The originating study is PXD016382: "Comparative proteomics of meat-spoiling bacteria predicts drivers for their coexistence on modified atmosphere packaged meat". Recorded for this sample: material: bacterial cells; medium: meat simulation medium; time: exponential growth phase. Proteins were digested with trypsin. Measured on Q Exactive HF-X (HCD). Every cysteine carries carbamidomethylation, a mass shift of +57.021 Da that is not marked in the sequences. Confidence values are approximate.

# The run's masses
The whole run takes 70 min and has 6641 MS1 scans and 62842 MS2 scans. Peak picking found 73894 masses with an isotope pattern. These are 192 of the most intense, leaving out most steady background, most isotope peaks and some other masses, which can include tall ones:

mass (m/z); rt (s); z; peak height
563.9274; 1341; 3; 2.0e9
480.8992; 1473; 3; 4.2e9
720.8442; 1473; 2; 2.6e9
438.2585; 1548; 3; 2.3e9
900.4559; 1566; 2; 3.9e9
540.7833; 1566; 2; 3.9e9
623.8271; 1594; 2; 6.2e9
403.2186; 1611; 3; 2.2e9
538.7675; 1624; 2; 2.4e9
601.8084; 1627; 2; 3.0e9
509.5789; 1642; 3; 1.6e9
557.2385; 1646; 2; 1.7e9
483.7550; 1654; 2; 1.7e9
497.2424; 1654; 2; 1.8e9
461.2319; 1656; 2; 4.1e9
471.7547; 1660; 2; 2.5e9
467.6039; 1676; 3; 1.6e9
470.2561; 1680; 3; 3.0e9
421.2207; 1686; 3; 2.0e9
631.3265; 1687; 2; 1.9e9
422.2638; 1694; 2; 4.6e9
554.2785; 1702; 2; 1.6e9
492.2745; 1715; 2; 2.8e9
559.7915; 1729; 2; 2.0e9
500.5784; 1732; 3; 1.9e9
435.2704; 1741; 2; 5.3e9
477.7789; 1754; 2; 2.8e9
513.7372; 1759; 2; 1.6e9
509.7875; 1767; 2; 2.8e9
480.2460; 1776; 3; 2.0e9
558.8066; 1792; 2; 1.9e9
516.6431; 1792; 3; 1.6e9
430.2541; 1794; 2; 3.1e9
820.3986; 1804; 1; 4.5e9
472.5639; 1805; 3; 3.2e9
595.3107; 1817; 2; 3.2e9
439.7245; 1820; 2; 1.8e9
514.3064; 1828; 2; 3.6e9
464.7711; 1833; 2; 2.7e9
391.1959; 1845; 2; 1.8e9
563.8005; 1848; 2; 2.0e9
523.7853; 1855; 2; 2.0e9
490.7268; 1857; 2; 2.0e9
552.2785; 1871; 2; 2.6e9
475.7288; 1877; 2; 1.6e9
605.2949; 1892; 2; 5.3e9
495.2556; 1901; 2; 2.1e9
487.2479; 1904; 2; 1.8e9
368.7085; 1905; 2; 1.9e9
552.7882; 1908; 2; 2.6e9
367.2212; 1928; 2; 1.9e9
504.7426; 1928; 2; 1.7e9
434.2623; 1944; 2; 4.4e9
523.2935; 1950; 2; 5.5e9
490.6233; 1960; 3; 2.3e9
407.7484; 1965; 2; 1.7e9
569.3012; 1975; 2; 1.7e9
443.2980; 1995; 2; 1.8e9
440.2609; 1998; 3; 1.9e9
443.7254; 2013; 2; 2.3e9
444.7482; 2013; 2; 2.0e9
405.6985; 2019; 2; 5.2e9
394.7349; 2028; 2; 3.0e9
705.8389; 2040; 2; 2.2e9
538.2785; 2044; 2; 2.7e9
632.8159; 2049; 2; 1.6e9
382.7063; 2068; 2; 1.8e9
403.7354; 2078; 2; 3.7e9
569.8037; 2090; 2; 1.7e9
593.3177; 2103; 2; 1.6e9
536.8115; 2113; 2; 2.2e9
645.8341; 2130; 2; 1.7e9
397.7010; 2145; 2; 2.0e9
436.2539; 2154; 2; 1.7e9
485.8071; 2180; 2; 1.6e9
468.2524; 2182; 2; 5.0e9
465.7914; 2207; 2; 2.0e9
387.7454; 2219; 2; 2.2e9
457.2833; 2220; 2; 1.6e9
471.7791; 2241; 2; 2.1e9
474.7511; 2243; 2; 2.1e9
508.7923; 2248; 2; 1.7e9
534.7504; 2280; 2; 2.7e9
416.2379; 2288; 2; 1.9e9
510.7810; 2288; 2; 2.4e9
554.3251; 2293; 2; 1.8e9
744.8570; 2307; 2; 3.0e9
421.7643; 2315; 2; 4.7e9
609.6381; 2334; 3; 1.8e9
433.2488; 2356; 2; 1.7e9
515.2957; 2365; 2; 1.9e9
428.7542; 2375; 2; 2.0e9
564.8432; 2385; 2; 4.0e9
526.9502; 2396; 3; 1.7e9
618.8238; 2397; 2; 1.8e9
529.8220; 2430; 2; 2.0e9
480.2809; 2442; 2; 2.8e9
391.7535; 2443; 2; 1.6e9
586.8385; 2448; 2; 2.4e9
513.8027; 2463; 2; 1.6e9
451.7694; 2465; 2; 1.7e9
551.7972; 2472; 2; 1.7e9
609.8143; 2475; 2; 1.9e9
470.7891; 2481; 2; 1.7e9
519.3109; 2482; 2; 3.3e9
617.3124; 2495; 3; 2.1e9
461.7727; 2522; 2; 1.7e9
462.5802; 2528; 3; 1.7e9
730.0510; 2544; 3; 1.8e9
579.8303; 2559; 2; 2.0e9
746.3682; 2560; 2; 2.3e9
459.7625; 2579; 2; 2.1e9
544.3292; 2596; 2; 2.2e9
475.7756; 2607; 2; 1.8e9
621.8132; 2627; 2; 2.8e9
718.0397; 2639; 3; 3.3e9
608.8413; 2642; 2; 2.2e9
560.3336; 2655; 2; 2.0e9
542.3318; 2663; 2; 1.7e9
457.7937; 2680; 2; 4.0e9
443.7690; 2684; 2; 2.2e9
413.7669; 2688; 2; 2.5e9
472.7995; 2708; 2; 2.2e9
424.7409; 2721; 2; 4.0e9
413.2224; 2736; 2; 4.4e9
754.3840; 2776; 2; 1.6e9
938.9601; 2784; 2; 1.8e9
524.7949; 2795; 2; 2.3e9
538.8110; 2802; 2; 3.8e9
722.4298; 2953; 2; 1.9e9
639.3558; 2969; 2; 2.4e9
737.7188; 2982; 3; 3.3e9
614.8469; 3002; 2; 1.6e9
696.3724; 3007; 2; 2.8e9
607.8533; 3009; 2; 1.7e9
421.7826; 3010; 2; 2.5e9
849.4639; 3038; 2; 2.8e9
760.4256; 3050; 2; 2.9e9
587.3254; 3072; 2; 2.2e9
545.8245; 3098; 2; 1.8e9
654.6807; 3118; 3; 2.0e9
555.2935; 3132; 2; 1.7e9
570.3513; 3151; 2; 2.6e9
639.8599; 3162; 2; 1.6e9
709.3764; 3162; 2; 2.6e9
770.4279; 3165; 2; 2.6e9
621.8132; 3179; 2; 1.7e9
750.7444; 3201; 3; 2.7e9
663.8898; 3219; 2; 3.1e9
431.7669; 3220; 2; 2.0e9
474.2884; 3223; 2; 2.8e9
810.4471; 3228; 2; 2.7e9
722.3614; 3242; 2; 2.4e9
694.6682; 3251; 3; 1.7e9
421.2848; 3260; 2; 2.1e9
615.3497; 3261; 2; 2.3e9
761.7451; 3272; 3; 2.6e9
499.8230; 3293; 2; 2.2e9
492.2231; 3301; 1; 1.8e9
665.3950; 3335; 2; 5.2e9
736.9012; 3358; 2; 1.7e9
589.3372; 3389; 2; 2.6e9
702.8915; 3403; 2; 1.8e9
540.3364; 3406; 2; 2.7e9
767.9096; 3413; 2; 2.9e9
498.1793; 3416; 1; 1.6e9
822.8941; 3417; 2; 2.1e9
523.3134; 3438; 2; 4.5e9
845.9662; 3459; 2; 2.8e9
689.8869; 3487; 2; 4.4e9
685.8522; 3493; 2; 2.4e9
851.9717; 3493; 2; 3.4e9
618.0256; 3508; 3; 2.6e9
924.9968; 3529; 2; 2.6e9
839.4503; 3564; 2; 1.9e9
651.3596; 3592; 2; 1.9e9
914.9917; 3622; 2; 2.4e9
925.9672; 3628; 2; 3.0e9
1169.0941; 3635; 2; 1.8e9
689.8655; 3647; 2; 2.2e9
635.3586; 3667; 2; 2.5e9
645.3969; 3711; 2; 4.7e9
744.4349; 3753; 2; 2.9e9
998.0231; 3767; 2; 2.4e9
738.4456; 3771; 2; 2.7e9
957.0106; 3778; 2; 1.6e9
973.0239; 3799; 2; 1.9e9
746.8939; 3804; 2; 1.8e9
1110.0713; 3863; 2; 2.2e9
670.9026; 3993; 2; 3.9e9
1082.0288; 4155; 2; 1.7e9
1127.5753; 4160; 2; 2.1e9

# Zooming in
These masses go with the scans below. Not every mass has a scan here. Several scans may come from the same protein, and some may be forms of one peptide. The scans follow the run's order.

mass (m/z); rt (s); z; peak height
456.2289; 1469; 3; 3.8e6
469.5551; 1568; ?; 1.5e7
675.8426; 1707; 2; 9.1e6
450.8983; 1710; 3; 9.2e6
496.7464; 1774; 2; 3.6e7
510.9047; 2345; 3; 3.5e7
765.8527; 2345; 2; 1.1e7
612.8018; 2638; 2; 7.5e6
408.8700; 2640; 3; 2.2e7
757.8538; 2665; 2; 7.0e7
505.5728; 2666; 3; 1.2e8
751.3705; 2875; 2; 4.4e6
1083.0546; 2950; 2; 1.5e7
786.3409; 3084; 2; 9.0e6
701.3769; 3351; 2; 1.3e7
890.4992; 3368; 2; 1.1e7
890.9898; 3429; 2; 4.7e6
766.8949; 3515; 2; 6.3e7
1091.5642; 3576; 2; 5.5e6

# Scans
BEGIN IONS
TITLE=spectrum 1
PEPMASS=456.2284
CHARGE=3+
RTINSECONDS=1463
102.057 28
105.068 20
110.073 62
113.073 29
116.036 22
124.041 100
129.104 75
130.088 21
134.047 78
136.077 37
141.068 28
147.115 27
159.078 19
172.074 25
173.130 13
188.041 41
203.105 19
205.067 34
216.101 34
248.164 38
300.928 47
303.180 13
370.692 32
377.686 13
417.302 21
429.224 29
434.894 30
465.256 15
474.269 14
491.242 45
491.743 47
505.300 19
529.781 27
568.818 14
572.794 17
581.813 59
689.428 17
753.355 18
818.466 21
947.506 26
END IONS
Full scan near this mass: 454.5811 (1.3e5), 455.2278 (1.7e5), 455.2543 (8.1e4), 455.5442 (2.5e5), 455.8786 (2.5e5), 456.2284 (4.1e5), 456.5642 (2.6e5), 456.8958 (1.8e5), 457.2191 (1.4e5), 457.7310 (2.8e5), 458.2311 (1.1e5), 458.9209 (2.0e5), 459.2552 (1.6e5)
Match: GM(ox)SQEEALKETK, 99%
Source protein: M15 family metallopeptidase (RAK27_00980, A0AAW9JXZ7)
Fragment assignments: y1 +K 147.115, y2 +T 248.164, y4 +KE 505.300, y6 +AL 689.428, y7 +E 818.466, y8 +E 947.506, y8²⁺ 474.269, y10²⁺ +SQ 581.813, b2 +GM(ox) 205.067, y1-H2O 129.104, y1-NH3 130.088, y8-H2O²⁺ 465.256, y9-NH3²⁺ 529.781, y10-H2O²⁺ 572.794, b2-CH4SO 141.068, precursor-CH4SO³⁺ 434.894, E immonium 102.057

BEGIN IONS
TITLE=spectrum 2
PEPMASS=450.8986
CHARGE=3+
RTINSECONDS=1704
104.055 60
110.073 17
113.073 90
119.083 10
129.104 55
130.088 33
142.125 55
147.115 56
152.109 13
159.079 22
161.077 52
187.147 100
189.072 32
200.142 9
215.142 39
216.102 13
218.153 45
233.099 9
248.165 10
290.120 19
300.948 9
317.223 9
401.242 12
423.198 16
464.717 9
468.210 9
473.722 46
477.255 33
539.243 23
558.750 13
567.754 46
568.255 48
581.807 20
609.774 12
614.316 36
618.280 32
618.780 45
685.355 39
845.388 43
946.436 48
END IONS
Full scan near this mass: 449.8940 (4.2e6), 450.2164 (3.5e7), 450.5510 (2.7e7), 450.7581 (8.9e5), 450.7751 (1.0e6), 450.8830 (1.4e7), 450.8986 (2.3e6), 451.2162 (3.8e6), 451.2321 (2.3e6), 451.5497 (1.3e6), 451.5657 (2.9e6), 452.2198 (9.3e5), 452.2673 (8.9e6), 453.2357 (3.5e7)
Compared with scan 1, the neutral mass is about 15.99 Da lighter. The peaks in common include that scan's y1, y2 and y10²⁺. Shifted by that mass: that scan's b2 to 189.072.
Match: GMSQEEALKETK, 90%
Source protein: M15 family metallopeptidase (RAK27_00980, A0AAW9JXZ7)
Fragment assignments: y1 +K 147.115, y2 +T 248.165, y10²⁺ 581.807, b2 +GM 189.072, y1-NH3 130.088, a2 161.077, M immonium 104.055

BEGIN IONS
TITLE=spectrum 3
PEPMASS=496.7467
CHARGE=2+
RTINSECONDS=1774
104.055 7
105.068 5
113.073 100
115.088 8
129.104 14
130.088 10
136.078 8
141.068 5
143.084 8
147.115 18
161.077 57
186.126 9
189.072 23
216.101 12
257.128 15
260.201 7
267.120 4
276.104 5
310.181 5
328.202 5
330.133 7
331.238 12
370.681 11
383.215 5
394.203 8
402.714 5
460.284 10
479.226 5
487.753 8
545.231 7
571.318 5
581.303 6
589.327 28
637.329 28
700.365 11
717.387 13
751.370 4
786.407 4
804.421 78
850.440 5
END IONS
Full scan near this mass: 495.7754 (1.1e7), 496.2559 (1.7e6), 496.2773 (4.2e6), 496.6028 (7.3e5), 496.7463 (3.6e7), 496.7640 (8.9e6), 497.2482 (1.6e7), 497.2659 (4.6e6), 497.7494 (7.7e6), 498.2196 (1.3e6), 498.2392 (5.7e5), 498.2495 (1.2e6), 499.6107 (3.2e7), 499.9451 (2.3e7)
Against scan 2, the neutral mass is about 358.20 Da lighter. Recurring here: scan 2's b2 and y1. Shifted by that mass, divided by the ion's charge: scan 2's y10²⁺ to 402.714 (y7²⁺ here).
Match: GMSQEEALK, 99%
Source protein: M15 family metallopeptidase (RAK27_00980, A0AAW9JXZ7)
Fragment assignments: y1 +K 147.115, y2 +L 260.201, y3 +A 331.238, y4 +E 460.284, y5 +E 589.327, y6 +Q 717.387, y7 +S 804.421, y7²⁺ 402.714, b2 +GM 189.072, b3 +S 276.104, y1-H2O 129.104, y1-NH3 130.088, y5-H2O 571.318, y6-NH3 700.365, y7-H2O 786.407, y7-NH3²⁺ 394.203, a2 161.077, int SQ 216.101, int EEA 330.133, M immonium 104.055

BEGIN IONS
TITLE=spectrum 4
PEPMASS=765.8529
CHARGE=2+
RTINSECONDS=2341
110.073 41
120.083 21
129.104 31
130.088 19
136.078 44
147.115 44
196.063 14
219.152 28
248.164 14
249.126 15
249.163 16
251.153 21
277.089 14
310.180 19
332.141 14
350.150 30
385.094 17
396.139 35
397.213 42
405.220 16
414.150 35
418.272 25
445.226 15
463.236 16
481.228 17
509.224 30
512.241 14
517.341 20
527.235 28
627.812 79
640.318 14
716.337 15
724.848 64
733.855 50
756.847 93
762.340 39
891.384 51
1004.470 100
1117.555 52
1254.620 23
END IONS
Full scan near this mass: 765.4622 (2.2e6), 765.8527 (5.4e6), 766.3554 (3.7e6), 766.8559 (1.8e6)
Match: EM(ox)HLLESYDSYK, 99%
Source protein: DNA-directed RNA polymerase subunit omega (rpoZ, A0AAW9K9V3)
Fragment assignments: y1 +K 147.115, y2 +Y 310.180, y3 +S 397.213, y4 +D 512.241, y6 +SY 762.340, y7 +E 891.384, y8 +L 1004.470, y9 +L 1117.555, y10 +H 1254.620, y10²⁺ 627.812, b2 +EM(ox) 277.089, b3 +H 414.150, b4 +L 527.235, b5 +L 640.318, y1-H2O 129.104, y1-NH3 130.088, b3-CH4SO 350.150, b3-H2O 396.139, b4-CH4SO 463.236, b4-H2O 509.224, precursor-CH4SO²⁺ 733.855, precursor-H2O²⁺ 756.847, int HL 251.153, H immonium 110.073, Y immonium 136.078

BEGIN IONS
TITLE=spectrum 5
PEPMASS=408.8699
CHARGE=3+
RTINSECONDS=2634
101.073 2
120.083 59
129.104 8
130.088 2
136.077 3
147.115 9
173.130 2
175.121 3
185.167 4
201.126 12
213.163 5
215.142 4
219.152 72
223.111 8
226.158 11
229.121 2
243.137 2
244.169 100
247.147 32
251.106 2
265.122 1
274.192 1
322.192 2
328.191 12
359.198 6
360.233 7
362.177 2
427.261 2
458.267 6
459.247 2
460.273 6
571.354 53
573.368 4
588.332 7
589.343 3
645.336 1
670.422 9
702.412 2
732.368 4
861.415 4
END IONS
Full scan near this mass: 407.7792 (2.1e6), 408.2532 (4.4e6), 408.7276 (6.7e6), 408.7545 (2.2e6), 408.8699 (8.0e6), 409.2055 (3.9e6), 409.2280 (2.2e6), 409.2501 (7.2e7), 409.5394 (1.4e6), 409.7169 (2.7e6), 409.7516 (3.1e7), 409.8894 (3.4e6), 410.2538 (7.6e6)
Match: ISYESWHFR, 99%
Source protein: M15 family metallopeptidase (RAK27_00980, A0AAW9JXZ7)
Fragment assignments: y1 +R 175.121, y2 +F 322.192, y4 +WH 645.336, y5 +S 732.368, y6 +E 861.415, b2 +IS 201.126, a2 173.130, F immonium 120.083, Y immonium 136.077
Likely interfering peptide: FVLVDPK, 2+, precursor 409.25. Ions: y1 147.115, y2 244.169, b2 247.147, y3 359.198, b3 360.233, y4 458.267, y5 571.354, y6 670.422

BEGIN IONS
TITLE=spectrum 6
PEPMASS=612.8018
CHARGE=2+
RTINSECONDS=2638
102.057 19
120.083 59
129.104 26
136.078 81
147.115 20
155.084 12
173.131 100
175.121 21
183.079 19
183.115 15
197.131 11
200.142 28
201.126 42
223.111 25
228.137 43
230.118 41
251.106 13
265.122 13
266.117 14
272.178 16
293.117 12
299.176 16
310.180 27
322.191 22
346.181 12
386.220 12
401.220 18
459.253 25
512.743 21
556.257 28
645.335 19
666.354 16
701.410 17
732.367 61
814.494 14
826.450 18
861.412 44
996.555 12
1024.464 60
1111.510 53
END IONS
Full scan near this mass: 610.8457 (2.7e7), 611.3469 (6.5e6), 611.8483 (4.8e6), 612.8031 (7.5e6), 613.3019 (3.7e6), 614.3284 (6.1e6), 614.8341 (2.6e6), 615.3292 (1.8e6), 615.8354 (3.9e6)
Same neutral mass as scan 5, at another charge and at about the same time. Recurring here: scan 5's b2, y1, y2, y4, y5 and y6.
Match: ISYESWHFR, 99%
Source protein: M15 family metallopeptidase (RAK27_00980, A0AAW9JXZ7)
Fragment assignments: y1 +R 175.121, y2 +F 322.191, y3 +H 459.253, y4 +W 645.335, y5 +S 732.367, y6 +E 861.412, y7²⁺ +Y 512.743, y8 +S 1111.510, y8²⁺ 556.257, b2 +IS 201.126, b2-H2O 183.115, b3-H2O 346.181, a2 173.131, int SY-CO 223.111, int SY 251.106, int YE-CO 265.122, int YE 293.117, E immonium 102.057, F immonium 120.083, Y immonium 136.078

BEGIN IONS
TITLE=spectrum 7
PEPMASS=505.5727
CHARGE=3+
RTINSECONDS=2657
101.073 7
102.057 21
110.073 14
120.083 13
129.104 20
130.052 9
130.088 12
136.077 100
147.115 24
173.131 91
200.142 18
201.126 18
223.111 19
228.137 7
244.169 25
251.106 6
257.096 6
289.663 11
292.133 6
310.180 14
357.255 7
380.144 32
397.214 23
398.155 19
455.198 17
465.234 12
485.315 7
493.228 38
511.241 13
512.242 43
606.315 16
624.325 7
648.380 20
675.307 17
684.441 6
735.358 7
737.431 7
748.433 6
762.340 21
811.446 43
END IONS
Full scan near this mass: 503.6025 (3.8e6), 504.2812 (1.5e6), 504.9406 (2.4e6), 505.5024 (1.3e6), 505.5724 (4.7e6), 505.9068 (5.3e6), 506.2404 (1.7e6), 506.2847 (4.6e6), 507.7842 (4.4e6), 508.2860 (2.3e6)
Relative to scan 4, the neutral mass is about 15.99 Da lighter. The peaks in common include that scan's y1, y2, y3, y4 and y6. Moved by the same mass: scan 4's b3 to 398.155, b4 to 511.241, b5 to 624.325.
Match: EMHLLESYDSYK, 99%
Source protein: DNA-directed RNA polymerase subunit omega (rpoZ, A0AAW9K9V3)
Fragment assignments: y1 +K 147.115, y2 +Y 310.180, y3 +S 397.214, y4 +D 512.242, y5 +Y 675.307, y6 +S 762.340, b3 +EMH 398.155, b4 +L 511.241, b5 +L 624.325, y1-H2O 129.104, y1-NH3 130.088, b3-H2O 380.144, b4-H2O 493.228, b5-H2O 606.315, b6-H2O 735.358, a1 102.057, int SY-CO 223.111, int SY 251.106, H immonium 110.073, Y immonium 136.077
Likely interfering peptide: SLYYQLPK, 2+, precursor 506.29. Ions: b2 201.126, y2 244.169, y3 357.255, y4 485.315, y5 648.380, y6 811.446

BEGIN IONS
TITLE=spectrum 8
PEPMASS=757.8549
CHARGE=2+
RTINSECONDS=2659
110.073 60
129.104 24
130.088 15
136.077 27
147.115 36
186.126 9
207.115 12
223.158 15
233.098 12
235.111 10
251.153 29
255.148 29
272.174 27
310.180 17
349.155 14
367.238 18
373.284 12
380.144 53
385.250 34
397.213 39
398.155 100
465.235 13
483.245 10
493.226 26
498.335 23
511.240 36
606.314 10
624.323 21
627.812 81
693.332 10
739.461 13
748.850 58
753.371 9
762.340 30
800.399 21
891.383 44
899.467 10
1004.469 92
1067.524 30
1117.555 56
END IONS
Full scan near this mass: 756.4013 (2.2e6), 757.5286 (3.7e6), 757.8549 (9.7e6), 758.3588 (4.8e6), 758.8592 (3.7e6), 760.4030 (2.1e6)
The same neutral mass as scan 7, at another charge and at about the same time. Recurring here: scan 7's b3, b4, b5, y1, y2, y3 and y6.
Match: EMHLLESYDSYK, 99%
Source protein: DNA-directed RNA polymerase subunit omega (rpoZ, A0AAW9K9V3)
Fragment assignments: y1 +K 147.115, y2 +Y 310.180, y3 +S 397.213, y6 +SYD 762.340, y7 +E 891.383, y8 +L 1004.469, y9 +L 1117.555, y10²⁺ +H 627.812, y11²⁺ +M 693.332, b3 +EMH 398.155, b4 +L 511.240, b5 +L 624.323, b6 +E 753.371, y1-H2O 129.104, y1-NH3 130.088, b3-H2O 380.144, b4-H2O 493.226, b5-H2O 606.314, a2 233.098, a4 483.245, precursor-H2O²⁺ 748.850, int HL-CO 223.158, int HL 251.153, H immonium 110.073, Y immonium 136.077

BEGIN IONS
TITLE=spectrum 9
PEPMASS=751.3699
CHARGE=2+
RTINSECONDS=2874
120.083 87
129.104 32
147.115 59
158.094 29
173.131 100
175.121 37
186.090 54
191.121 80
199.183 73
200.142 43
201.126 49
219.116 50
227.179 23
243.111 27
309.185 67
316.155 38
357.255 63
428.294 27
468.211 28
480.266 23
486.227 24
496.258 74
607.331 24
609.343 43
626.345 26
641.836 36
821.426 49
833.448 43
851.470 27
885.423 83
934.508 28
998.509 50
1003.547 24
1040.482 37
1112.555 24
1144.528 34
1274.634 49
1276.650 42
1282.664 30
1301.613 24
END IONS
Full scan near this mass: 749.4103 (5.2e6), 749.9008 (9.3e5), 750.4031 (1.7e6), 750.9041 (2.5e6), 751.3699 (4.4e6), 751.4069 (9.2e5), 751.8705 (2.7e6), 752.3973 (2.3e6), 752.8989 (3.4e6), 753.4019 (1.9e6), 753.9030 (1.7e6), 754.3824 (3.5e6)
Match: NAGFNM(ox)ELISAYR, 99%
Source protein: M15 family metallopeptidase (RAK27_00980, A0AAW9JXZ7)
Fragment assignments: y1 +R 175.121, y4 +SAY 496.258, y5 +I 609.343, y7 +EL 851.470, y8 +M(ox) 998.509, y9 +N 1112.555, b2 +NA 186.090, b3 +G 243.111, y8-CH4SO 934.508, a2 158.094, F immonium 120.083

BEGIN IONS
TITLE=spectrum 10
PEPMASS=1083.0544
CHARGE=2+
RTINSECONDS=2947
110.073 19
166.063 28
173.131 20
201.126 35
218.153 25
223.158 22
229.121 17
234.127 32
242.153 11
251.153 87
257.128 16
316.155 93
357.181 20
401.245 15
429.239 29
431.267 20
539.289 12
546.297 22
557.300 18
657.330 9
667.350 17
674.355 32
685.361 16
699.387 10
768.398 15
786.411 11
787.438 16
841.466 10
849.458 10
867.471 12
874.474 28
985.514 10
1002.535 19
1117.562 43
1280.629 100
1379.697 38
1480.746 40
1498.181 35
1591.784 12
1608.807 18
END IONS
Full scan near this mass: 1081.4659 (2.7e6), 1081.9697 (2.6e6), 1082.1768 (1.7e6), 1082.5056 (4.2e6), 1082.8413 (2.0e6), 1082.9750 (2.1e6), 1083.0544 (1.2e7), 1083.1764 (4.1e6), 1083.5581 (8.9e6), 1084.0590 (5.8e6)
Match: SIDLQQTVYDQSIQDNVAK, 99%
Source protein: M15 family metallopeptidase (RAK27_00980, A0AAW9JXZ7)
Fragment assignments: y2 +AK 218.153, y4 +NV 431.267, y5 +D 546.297, y6 +Q 674.355, y7 +I 787.438, y8 +S 874.474, y9 +Q 1002.535, y10 +D 1117.562, y11 +Y 1280.629, y12 +V 1379.697, y13 +T 1480.746, y14 +Q 1608.807, b2 +SI 201.126, b3 +D 316.155, b4 +L 429.239, b5 +Q 557.300, b6 +Q 685.361, b7 +T 786.411, y6-NH3 657.330, y9-NH3 985.514, y14-NH3 1591.784, b5-H2O 539.289, b6-H2O 667.350, b7-H2O 768.398, b8-H2O 867.471, a2 173.131, a4 401.245, int ID 229.121, int LQ 242.153, int QQ 257.128, int DLQ 357.181

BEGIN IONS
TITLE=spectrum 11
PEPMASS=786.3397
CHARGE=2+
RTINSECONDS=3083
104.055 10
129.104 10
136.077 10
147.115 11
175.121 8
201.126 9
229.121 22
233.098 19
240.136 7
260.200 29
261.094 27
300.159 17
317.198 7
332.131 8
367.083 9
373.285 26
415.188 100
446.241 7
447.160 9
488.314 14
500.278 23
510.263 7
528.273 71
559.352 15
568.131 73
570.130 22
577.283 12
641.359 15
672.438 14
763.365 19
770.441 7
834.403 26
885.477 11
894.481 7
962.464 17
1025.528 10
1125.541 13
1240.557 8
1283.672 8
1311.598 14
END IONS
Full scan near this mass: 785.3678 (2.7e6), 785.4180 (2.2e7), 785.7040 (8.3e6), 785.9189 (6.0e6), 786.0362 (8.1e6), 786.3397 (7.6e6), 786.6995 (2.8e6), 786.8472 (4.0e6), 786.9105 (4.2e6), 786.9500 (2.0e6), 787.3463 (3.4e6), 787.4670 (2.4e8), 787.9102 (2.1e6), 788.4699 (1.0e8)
Match: MEADYQAWMEAAR, 90%
Source protein: M15 family metallopeptidase (RAK27_00980, A0AAW9JXZ7)
Fragment assignments: y1 +R 175.121, y3 +AA 317.198, y4 +E 446.241, y5 +M 577.283, y6 +W 763.365, y7 +A 834.403, y8 +Q 962.464, y10 +DY 1240.557, y11 +A 1311.598, b2 +ME 261.094, b3 +A 332.131, b4 +D 447.160, a2 233.098, M immonium 104.055, Y immonium 136.077

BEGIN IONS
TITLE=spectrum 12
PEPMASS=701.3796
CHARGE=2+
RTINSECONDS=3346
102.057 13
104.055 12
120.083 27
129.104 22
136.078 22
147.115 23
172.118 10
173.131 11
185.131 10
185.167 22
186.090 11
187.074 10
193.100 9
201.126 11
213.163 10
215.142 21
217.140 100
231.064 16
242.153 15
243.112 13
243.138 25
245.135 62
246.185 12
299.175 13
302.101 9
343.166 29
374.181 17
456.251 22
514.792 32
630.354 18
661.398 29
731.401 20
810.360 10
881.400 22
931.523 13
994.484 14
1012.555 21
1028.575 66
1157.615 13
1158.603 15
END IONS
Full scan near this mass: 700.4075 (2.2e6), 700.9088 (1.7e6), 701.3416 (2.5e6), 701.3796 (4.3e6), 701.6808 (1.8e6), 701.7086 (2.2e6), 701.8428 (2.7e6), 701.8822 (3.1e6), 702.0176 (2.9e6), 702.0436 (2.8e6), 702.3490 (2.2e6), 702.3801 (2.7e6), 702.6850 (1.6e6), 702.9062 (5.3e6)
Match: MLEPSIDNLLEK, 90%
Source protein: DNA-directed RNA polymerase subunit omega (rpoZ, A0AAW9K9V3)
Fragment assignments: y1 +K 147.115, y6 731.401, y8 +SI 931.523, y9 +P 1028.575, y9²⁺ 514.792, y10 +E 1157.615, b2 +ML 245.135, b3 +E 374.181, y1-H2O 129.104, a2 217.140, int SI-CO 173.131, int SI 201.126, int LE-CO 215.142, int LE 243.138, int IDN 343.166, int IDNL 456.251, E immonium 102.057, M immonium 104.055

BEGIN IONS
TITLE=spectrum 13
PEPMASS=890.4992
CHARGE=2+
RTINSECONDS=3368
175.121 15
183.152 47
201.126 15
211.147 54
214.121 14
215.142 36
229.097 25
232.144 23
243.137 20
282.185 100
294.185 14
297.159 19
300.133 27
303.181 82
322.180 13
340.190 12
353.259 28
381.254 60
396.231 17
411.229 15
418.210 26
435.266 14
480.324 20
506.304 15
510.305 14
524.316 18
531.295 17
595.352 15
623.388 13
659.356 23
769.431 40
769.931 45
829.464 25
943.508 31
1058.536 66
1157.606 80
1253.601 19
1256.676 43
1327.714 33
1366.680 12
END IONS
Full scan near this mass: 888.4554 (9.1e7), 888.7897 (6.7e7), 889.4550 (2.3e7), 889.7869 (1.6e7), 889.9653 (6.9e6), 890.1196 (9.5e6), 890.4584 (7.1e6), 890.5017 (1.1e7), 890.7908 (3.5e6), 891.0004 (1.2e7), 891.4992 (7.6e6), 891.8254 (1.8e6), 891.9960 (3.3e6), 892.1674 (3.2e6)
Match: EIPLAVVDNGLQIDQR, 99%
Source protein: M15 family metallopeptidase (RAK27_00980, A0AAW9JXZ7)
Fragment assignments: y1 +R 175.121, y2 +Q 303.181, y3 +D 418.210, y4 +I 531.295, y5 +Q 659.356, y7 +GL 829.464, y8 +N 943.508, y9 +D 1058.536, y10 +V 1157.606, y11 +V 1256.676, y12 +A 1327.714, y14²⁺ +PL 769.431, b2 +EI 243.137, b3 +P 340.190, b5 +LA 524.316, b6 +V 623.388, b3-H2O 322.180, b4-H2O 435.266, b5-H2O 506.304, a2 215.142, int IP-CO 183.152, int IP 211.147, int PLA 282.185, int PLAV 381.254, int PLAVV 480.324, int PLAVVD 595.352, y14²⁺ iso1 769.931

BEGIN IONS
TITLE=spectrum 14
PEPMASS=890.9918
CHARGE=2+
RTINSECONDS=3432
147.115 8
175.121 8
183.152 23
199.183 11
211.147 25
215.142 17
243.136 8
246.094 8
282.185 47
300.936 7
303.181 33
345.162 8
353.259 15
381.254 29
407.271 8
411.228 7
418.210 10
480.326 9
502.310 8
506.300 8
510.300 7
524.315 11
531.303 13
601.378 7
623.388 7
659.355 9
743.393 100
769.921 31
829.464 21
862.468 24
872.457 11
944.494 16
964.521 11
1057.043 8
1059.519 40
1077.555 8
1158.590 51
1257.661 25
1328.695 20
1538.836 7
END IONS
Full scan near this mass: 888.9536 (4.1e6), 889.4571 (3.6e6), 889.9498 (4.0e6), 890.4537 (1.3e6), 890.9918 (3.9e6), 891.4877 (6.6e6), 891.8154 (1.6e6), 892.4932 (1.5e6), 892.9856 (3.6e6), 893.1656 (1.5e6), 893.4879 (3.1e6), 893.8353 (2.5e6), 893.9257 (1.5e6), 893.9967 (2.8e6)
Relative to scan 13, the neutral mass is about 0.99 Da heavier. The peaks in common include that scan's b2, b5, b6, y1, y2, y3, y5 and y7. Moved by the same mass: scan 13's y8 to 944.494, y9 to 1059.519, y10 to 1158.590, y11 to 1257.661, y12 to 1328.695.
Match: EIPLAVVDN(deam)GLQIDQR, 99%
Source protein: M15 family metallopeptidase (RAK27_00980, A0AAW9JXZ7)
Fragment assignments: y1 +R 175.121, y2 +Q 303.181, y3 +D 418.210, y5 +QI 659.355, y7 +GL 829.464, y8 +N(deam) 944.494, y9 +D 1059.519, y10 +V 1158.590, y11 +V 1257.661, y12 +A 1328.695, y14 +PL 1538.836, y14²⁺ 769.921, b2 +EI 243.136, b5 +PLA 524.315, b6 +V 623.388, b5-H2O 506.300, a2 215.142, int IP-CO 183.152, int IP 211.147, int PLA 282.185, int PLAV 381.254, int PLAVV 480.326

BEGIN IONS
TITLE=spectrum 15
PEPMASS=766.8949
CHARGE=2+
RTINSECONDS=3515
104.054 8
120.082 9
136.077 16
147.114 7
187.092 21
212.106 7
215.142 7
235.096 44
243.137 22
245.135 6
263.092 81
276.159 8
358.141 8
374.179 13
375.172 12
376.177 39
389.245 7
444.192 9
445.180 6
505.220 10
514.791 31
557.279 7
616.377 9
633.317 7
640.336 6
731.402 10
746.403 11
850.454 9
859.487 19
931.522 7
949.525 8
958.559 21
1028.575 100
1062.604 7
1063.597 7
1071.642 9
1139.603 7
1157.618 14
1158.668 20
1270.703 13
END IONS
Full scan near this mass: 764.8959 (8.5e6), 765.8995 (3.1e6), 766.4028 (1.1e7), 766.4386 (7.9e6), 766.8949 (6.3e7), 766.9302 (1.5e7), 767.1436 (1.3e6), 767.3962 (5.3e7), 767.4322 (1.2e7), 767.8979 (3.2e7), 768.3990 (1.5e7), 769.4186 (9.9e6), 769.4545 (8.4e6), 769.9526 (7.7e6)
Against scan 12, this peptide measures about 131.03 Da heavier. The peaks in common include scan 12's y1, y6, y8, y9, y9²⁺ and y10. Shifted by that mass: that scan's b3 to 505.220 (b4 here).
Match: MMLEPSIDNLLEK, 90%
Source protein: DNA-directed RNA polymerase subunit omega (rpoZ, A0AAW9K9V3)
Fragment assignments: y1 +K 147.114, y2 +E 276.159, y3 +L 389.245, y5 +NL 616.377, y6 +D 731.402, y8 +SI 931.522, y9 +P 1028.575, y9²⁺ 514.791, y10 +E 1157.618, y11 +L 1270.703, b2 +MM 263.092, b3 +L 376.177, b4 +E 505.220, y10-H2O 1139.603, a2 235.096, int LE-CO 215.142, int LE 243.137, int ML 245.135, int MLE 374.179, int PSIDNL 640.336, M immonium 104.054

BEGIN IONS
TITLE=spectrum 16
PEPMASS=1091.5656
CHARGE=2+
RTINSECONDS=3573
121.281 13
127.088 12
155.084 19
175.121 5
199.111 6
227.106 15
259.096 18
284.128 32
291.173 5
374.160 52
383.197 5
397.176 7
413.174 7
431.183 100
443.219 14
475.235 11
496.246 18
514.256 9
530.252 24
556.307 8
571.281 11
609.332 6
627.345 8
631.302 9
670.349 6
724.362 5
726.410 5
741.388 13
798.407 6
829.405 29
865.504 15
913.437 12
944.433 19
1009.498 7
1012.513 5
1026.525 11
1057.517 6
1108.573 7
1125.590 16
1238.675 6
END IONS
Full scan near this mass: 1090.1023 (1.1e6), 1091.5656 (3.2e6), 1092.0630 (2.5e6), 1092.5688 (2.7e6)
Match: ALEEINAGDLVIDPTTVGPEE, 90%
Source protein: DNA-directed RNA polymerase subunit omega (rpoZ, A0AAW9K9V3)
Fragment assignments: y3 +PEE 374.160, y4 +G 431.183, y5 +V 530.252, y6 +T 631.302, y8 +PT 829.405, y9 +D 944.433, y10 +I 1057.517, b4 443.219, b5 +I 556.307, b6 +N 670.349, b7 +A 741.388, b8 +G 798.407, b9 +D 913.437, b10 +L 1026.525, b11 +V 1125.590, b12 +I 1238.675, y2-H2O 259.096, y4-H2O 413.174, b7-NH3 724.362, b10-NH3 1009.498, b11-NH3 1108.573, int GP-CO 127.088, int GP 155.084, int PT 199.111, int PE 227.106, int GPE 284.128, int VGPE 383.197

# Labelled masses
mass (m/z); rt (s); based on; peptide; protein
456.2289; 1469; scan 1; GM(ox)SQEEALKETK; M15 family metallopeptidase (A0AAW9JXZ7)
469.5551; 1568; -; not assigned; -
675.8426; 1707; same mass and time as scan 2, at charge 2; GMSQEEALKETK; M15 family metallopeptidase (A0AAW9JXZ7)
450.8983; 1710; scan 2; GMSQEEALKETK; M15 family metallopeptidase (A0AAW9JXZ7)
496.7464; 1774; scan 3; GMSQEEALK; M15 family metallopeptidase (A0AAW9JXZ7)
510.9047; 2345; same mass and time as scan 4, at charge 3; EM(ox)HLLESYDSYK; rpoZ
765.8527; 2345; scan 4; EM(ox)HLLESYDSYK; rpoZ
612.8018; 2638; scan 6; ISYESWHFR; M15 family metallopeptidase (A0AAW9JXZ7)
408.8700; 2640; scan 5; ISYESWHFR; M15 family metallopeptidase (A0AAW9JXZ7)
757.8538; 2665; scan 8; EMHLLESYDSYK; rpoZ
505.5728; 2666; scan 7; EMHLLESYDSYK; rpoZ
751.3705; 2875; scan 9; NAGFNM(ox)ELISAYR; M15 family metallopeptidase (A0AAW9JXZ7)
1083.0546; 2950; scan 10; SIDLQQTVYDQSIQDNVAK; M15 family metallopeptidase (A0AAW9JXZ7)
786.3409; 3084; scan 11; MEADYQAWMEAAR; M15 family metallopeptidase (A0AAW9JXZ7)
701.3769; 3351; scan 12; MLEPSIDNLLEK; rpoZ
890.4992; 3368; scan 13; EIPLAVVDNGLQIDQR; M15 family metallopeptidase (A0AAW9JXZ7)
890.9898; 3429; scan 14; EIPLAVVDN(deam)GLQIDQR; M15 family metallopeptidase (A0AAW9JXZ7)
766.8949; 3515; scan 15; MMLEPSIDNLLEK; rpoZ
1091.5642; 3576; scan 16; ALEEINAGDLVIDPTTVGPEE; rpoZ

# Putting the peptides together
- Scans 1, 2, 3, 5, 6, 9, 10, 11, 13 and 14: 7 peptides of M15 family metallopeptidase (RAK27_00980, A0AAW9JXZ7). These scans cover residues 81-153 and 220-228 of its 257 residues.
- Scans 4, 7, 8, 12, 15 and 16: 4 peptides of DNA-directed RNA polymerase subunit omega (rpoZ, A0AAW9K9V3). These scans cover residues 1-13, 35-46 and 51-71 of its 71 residues.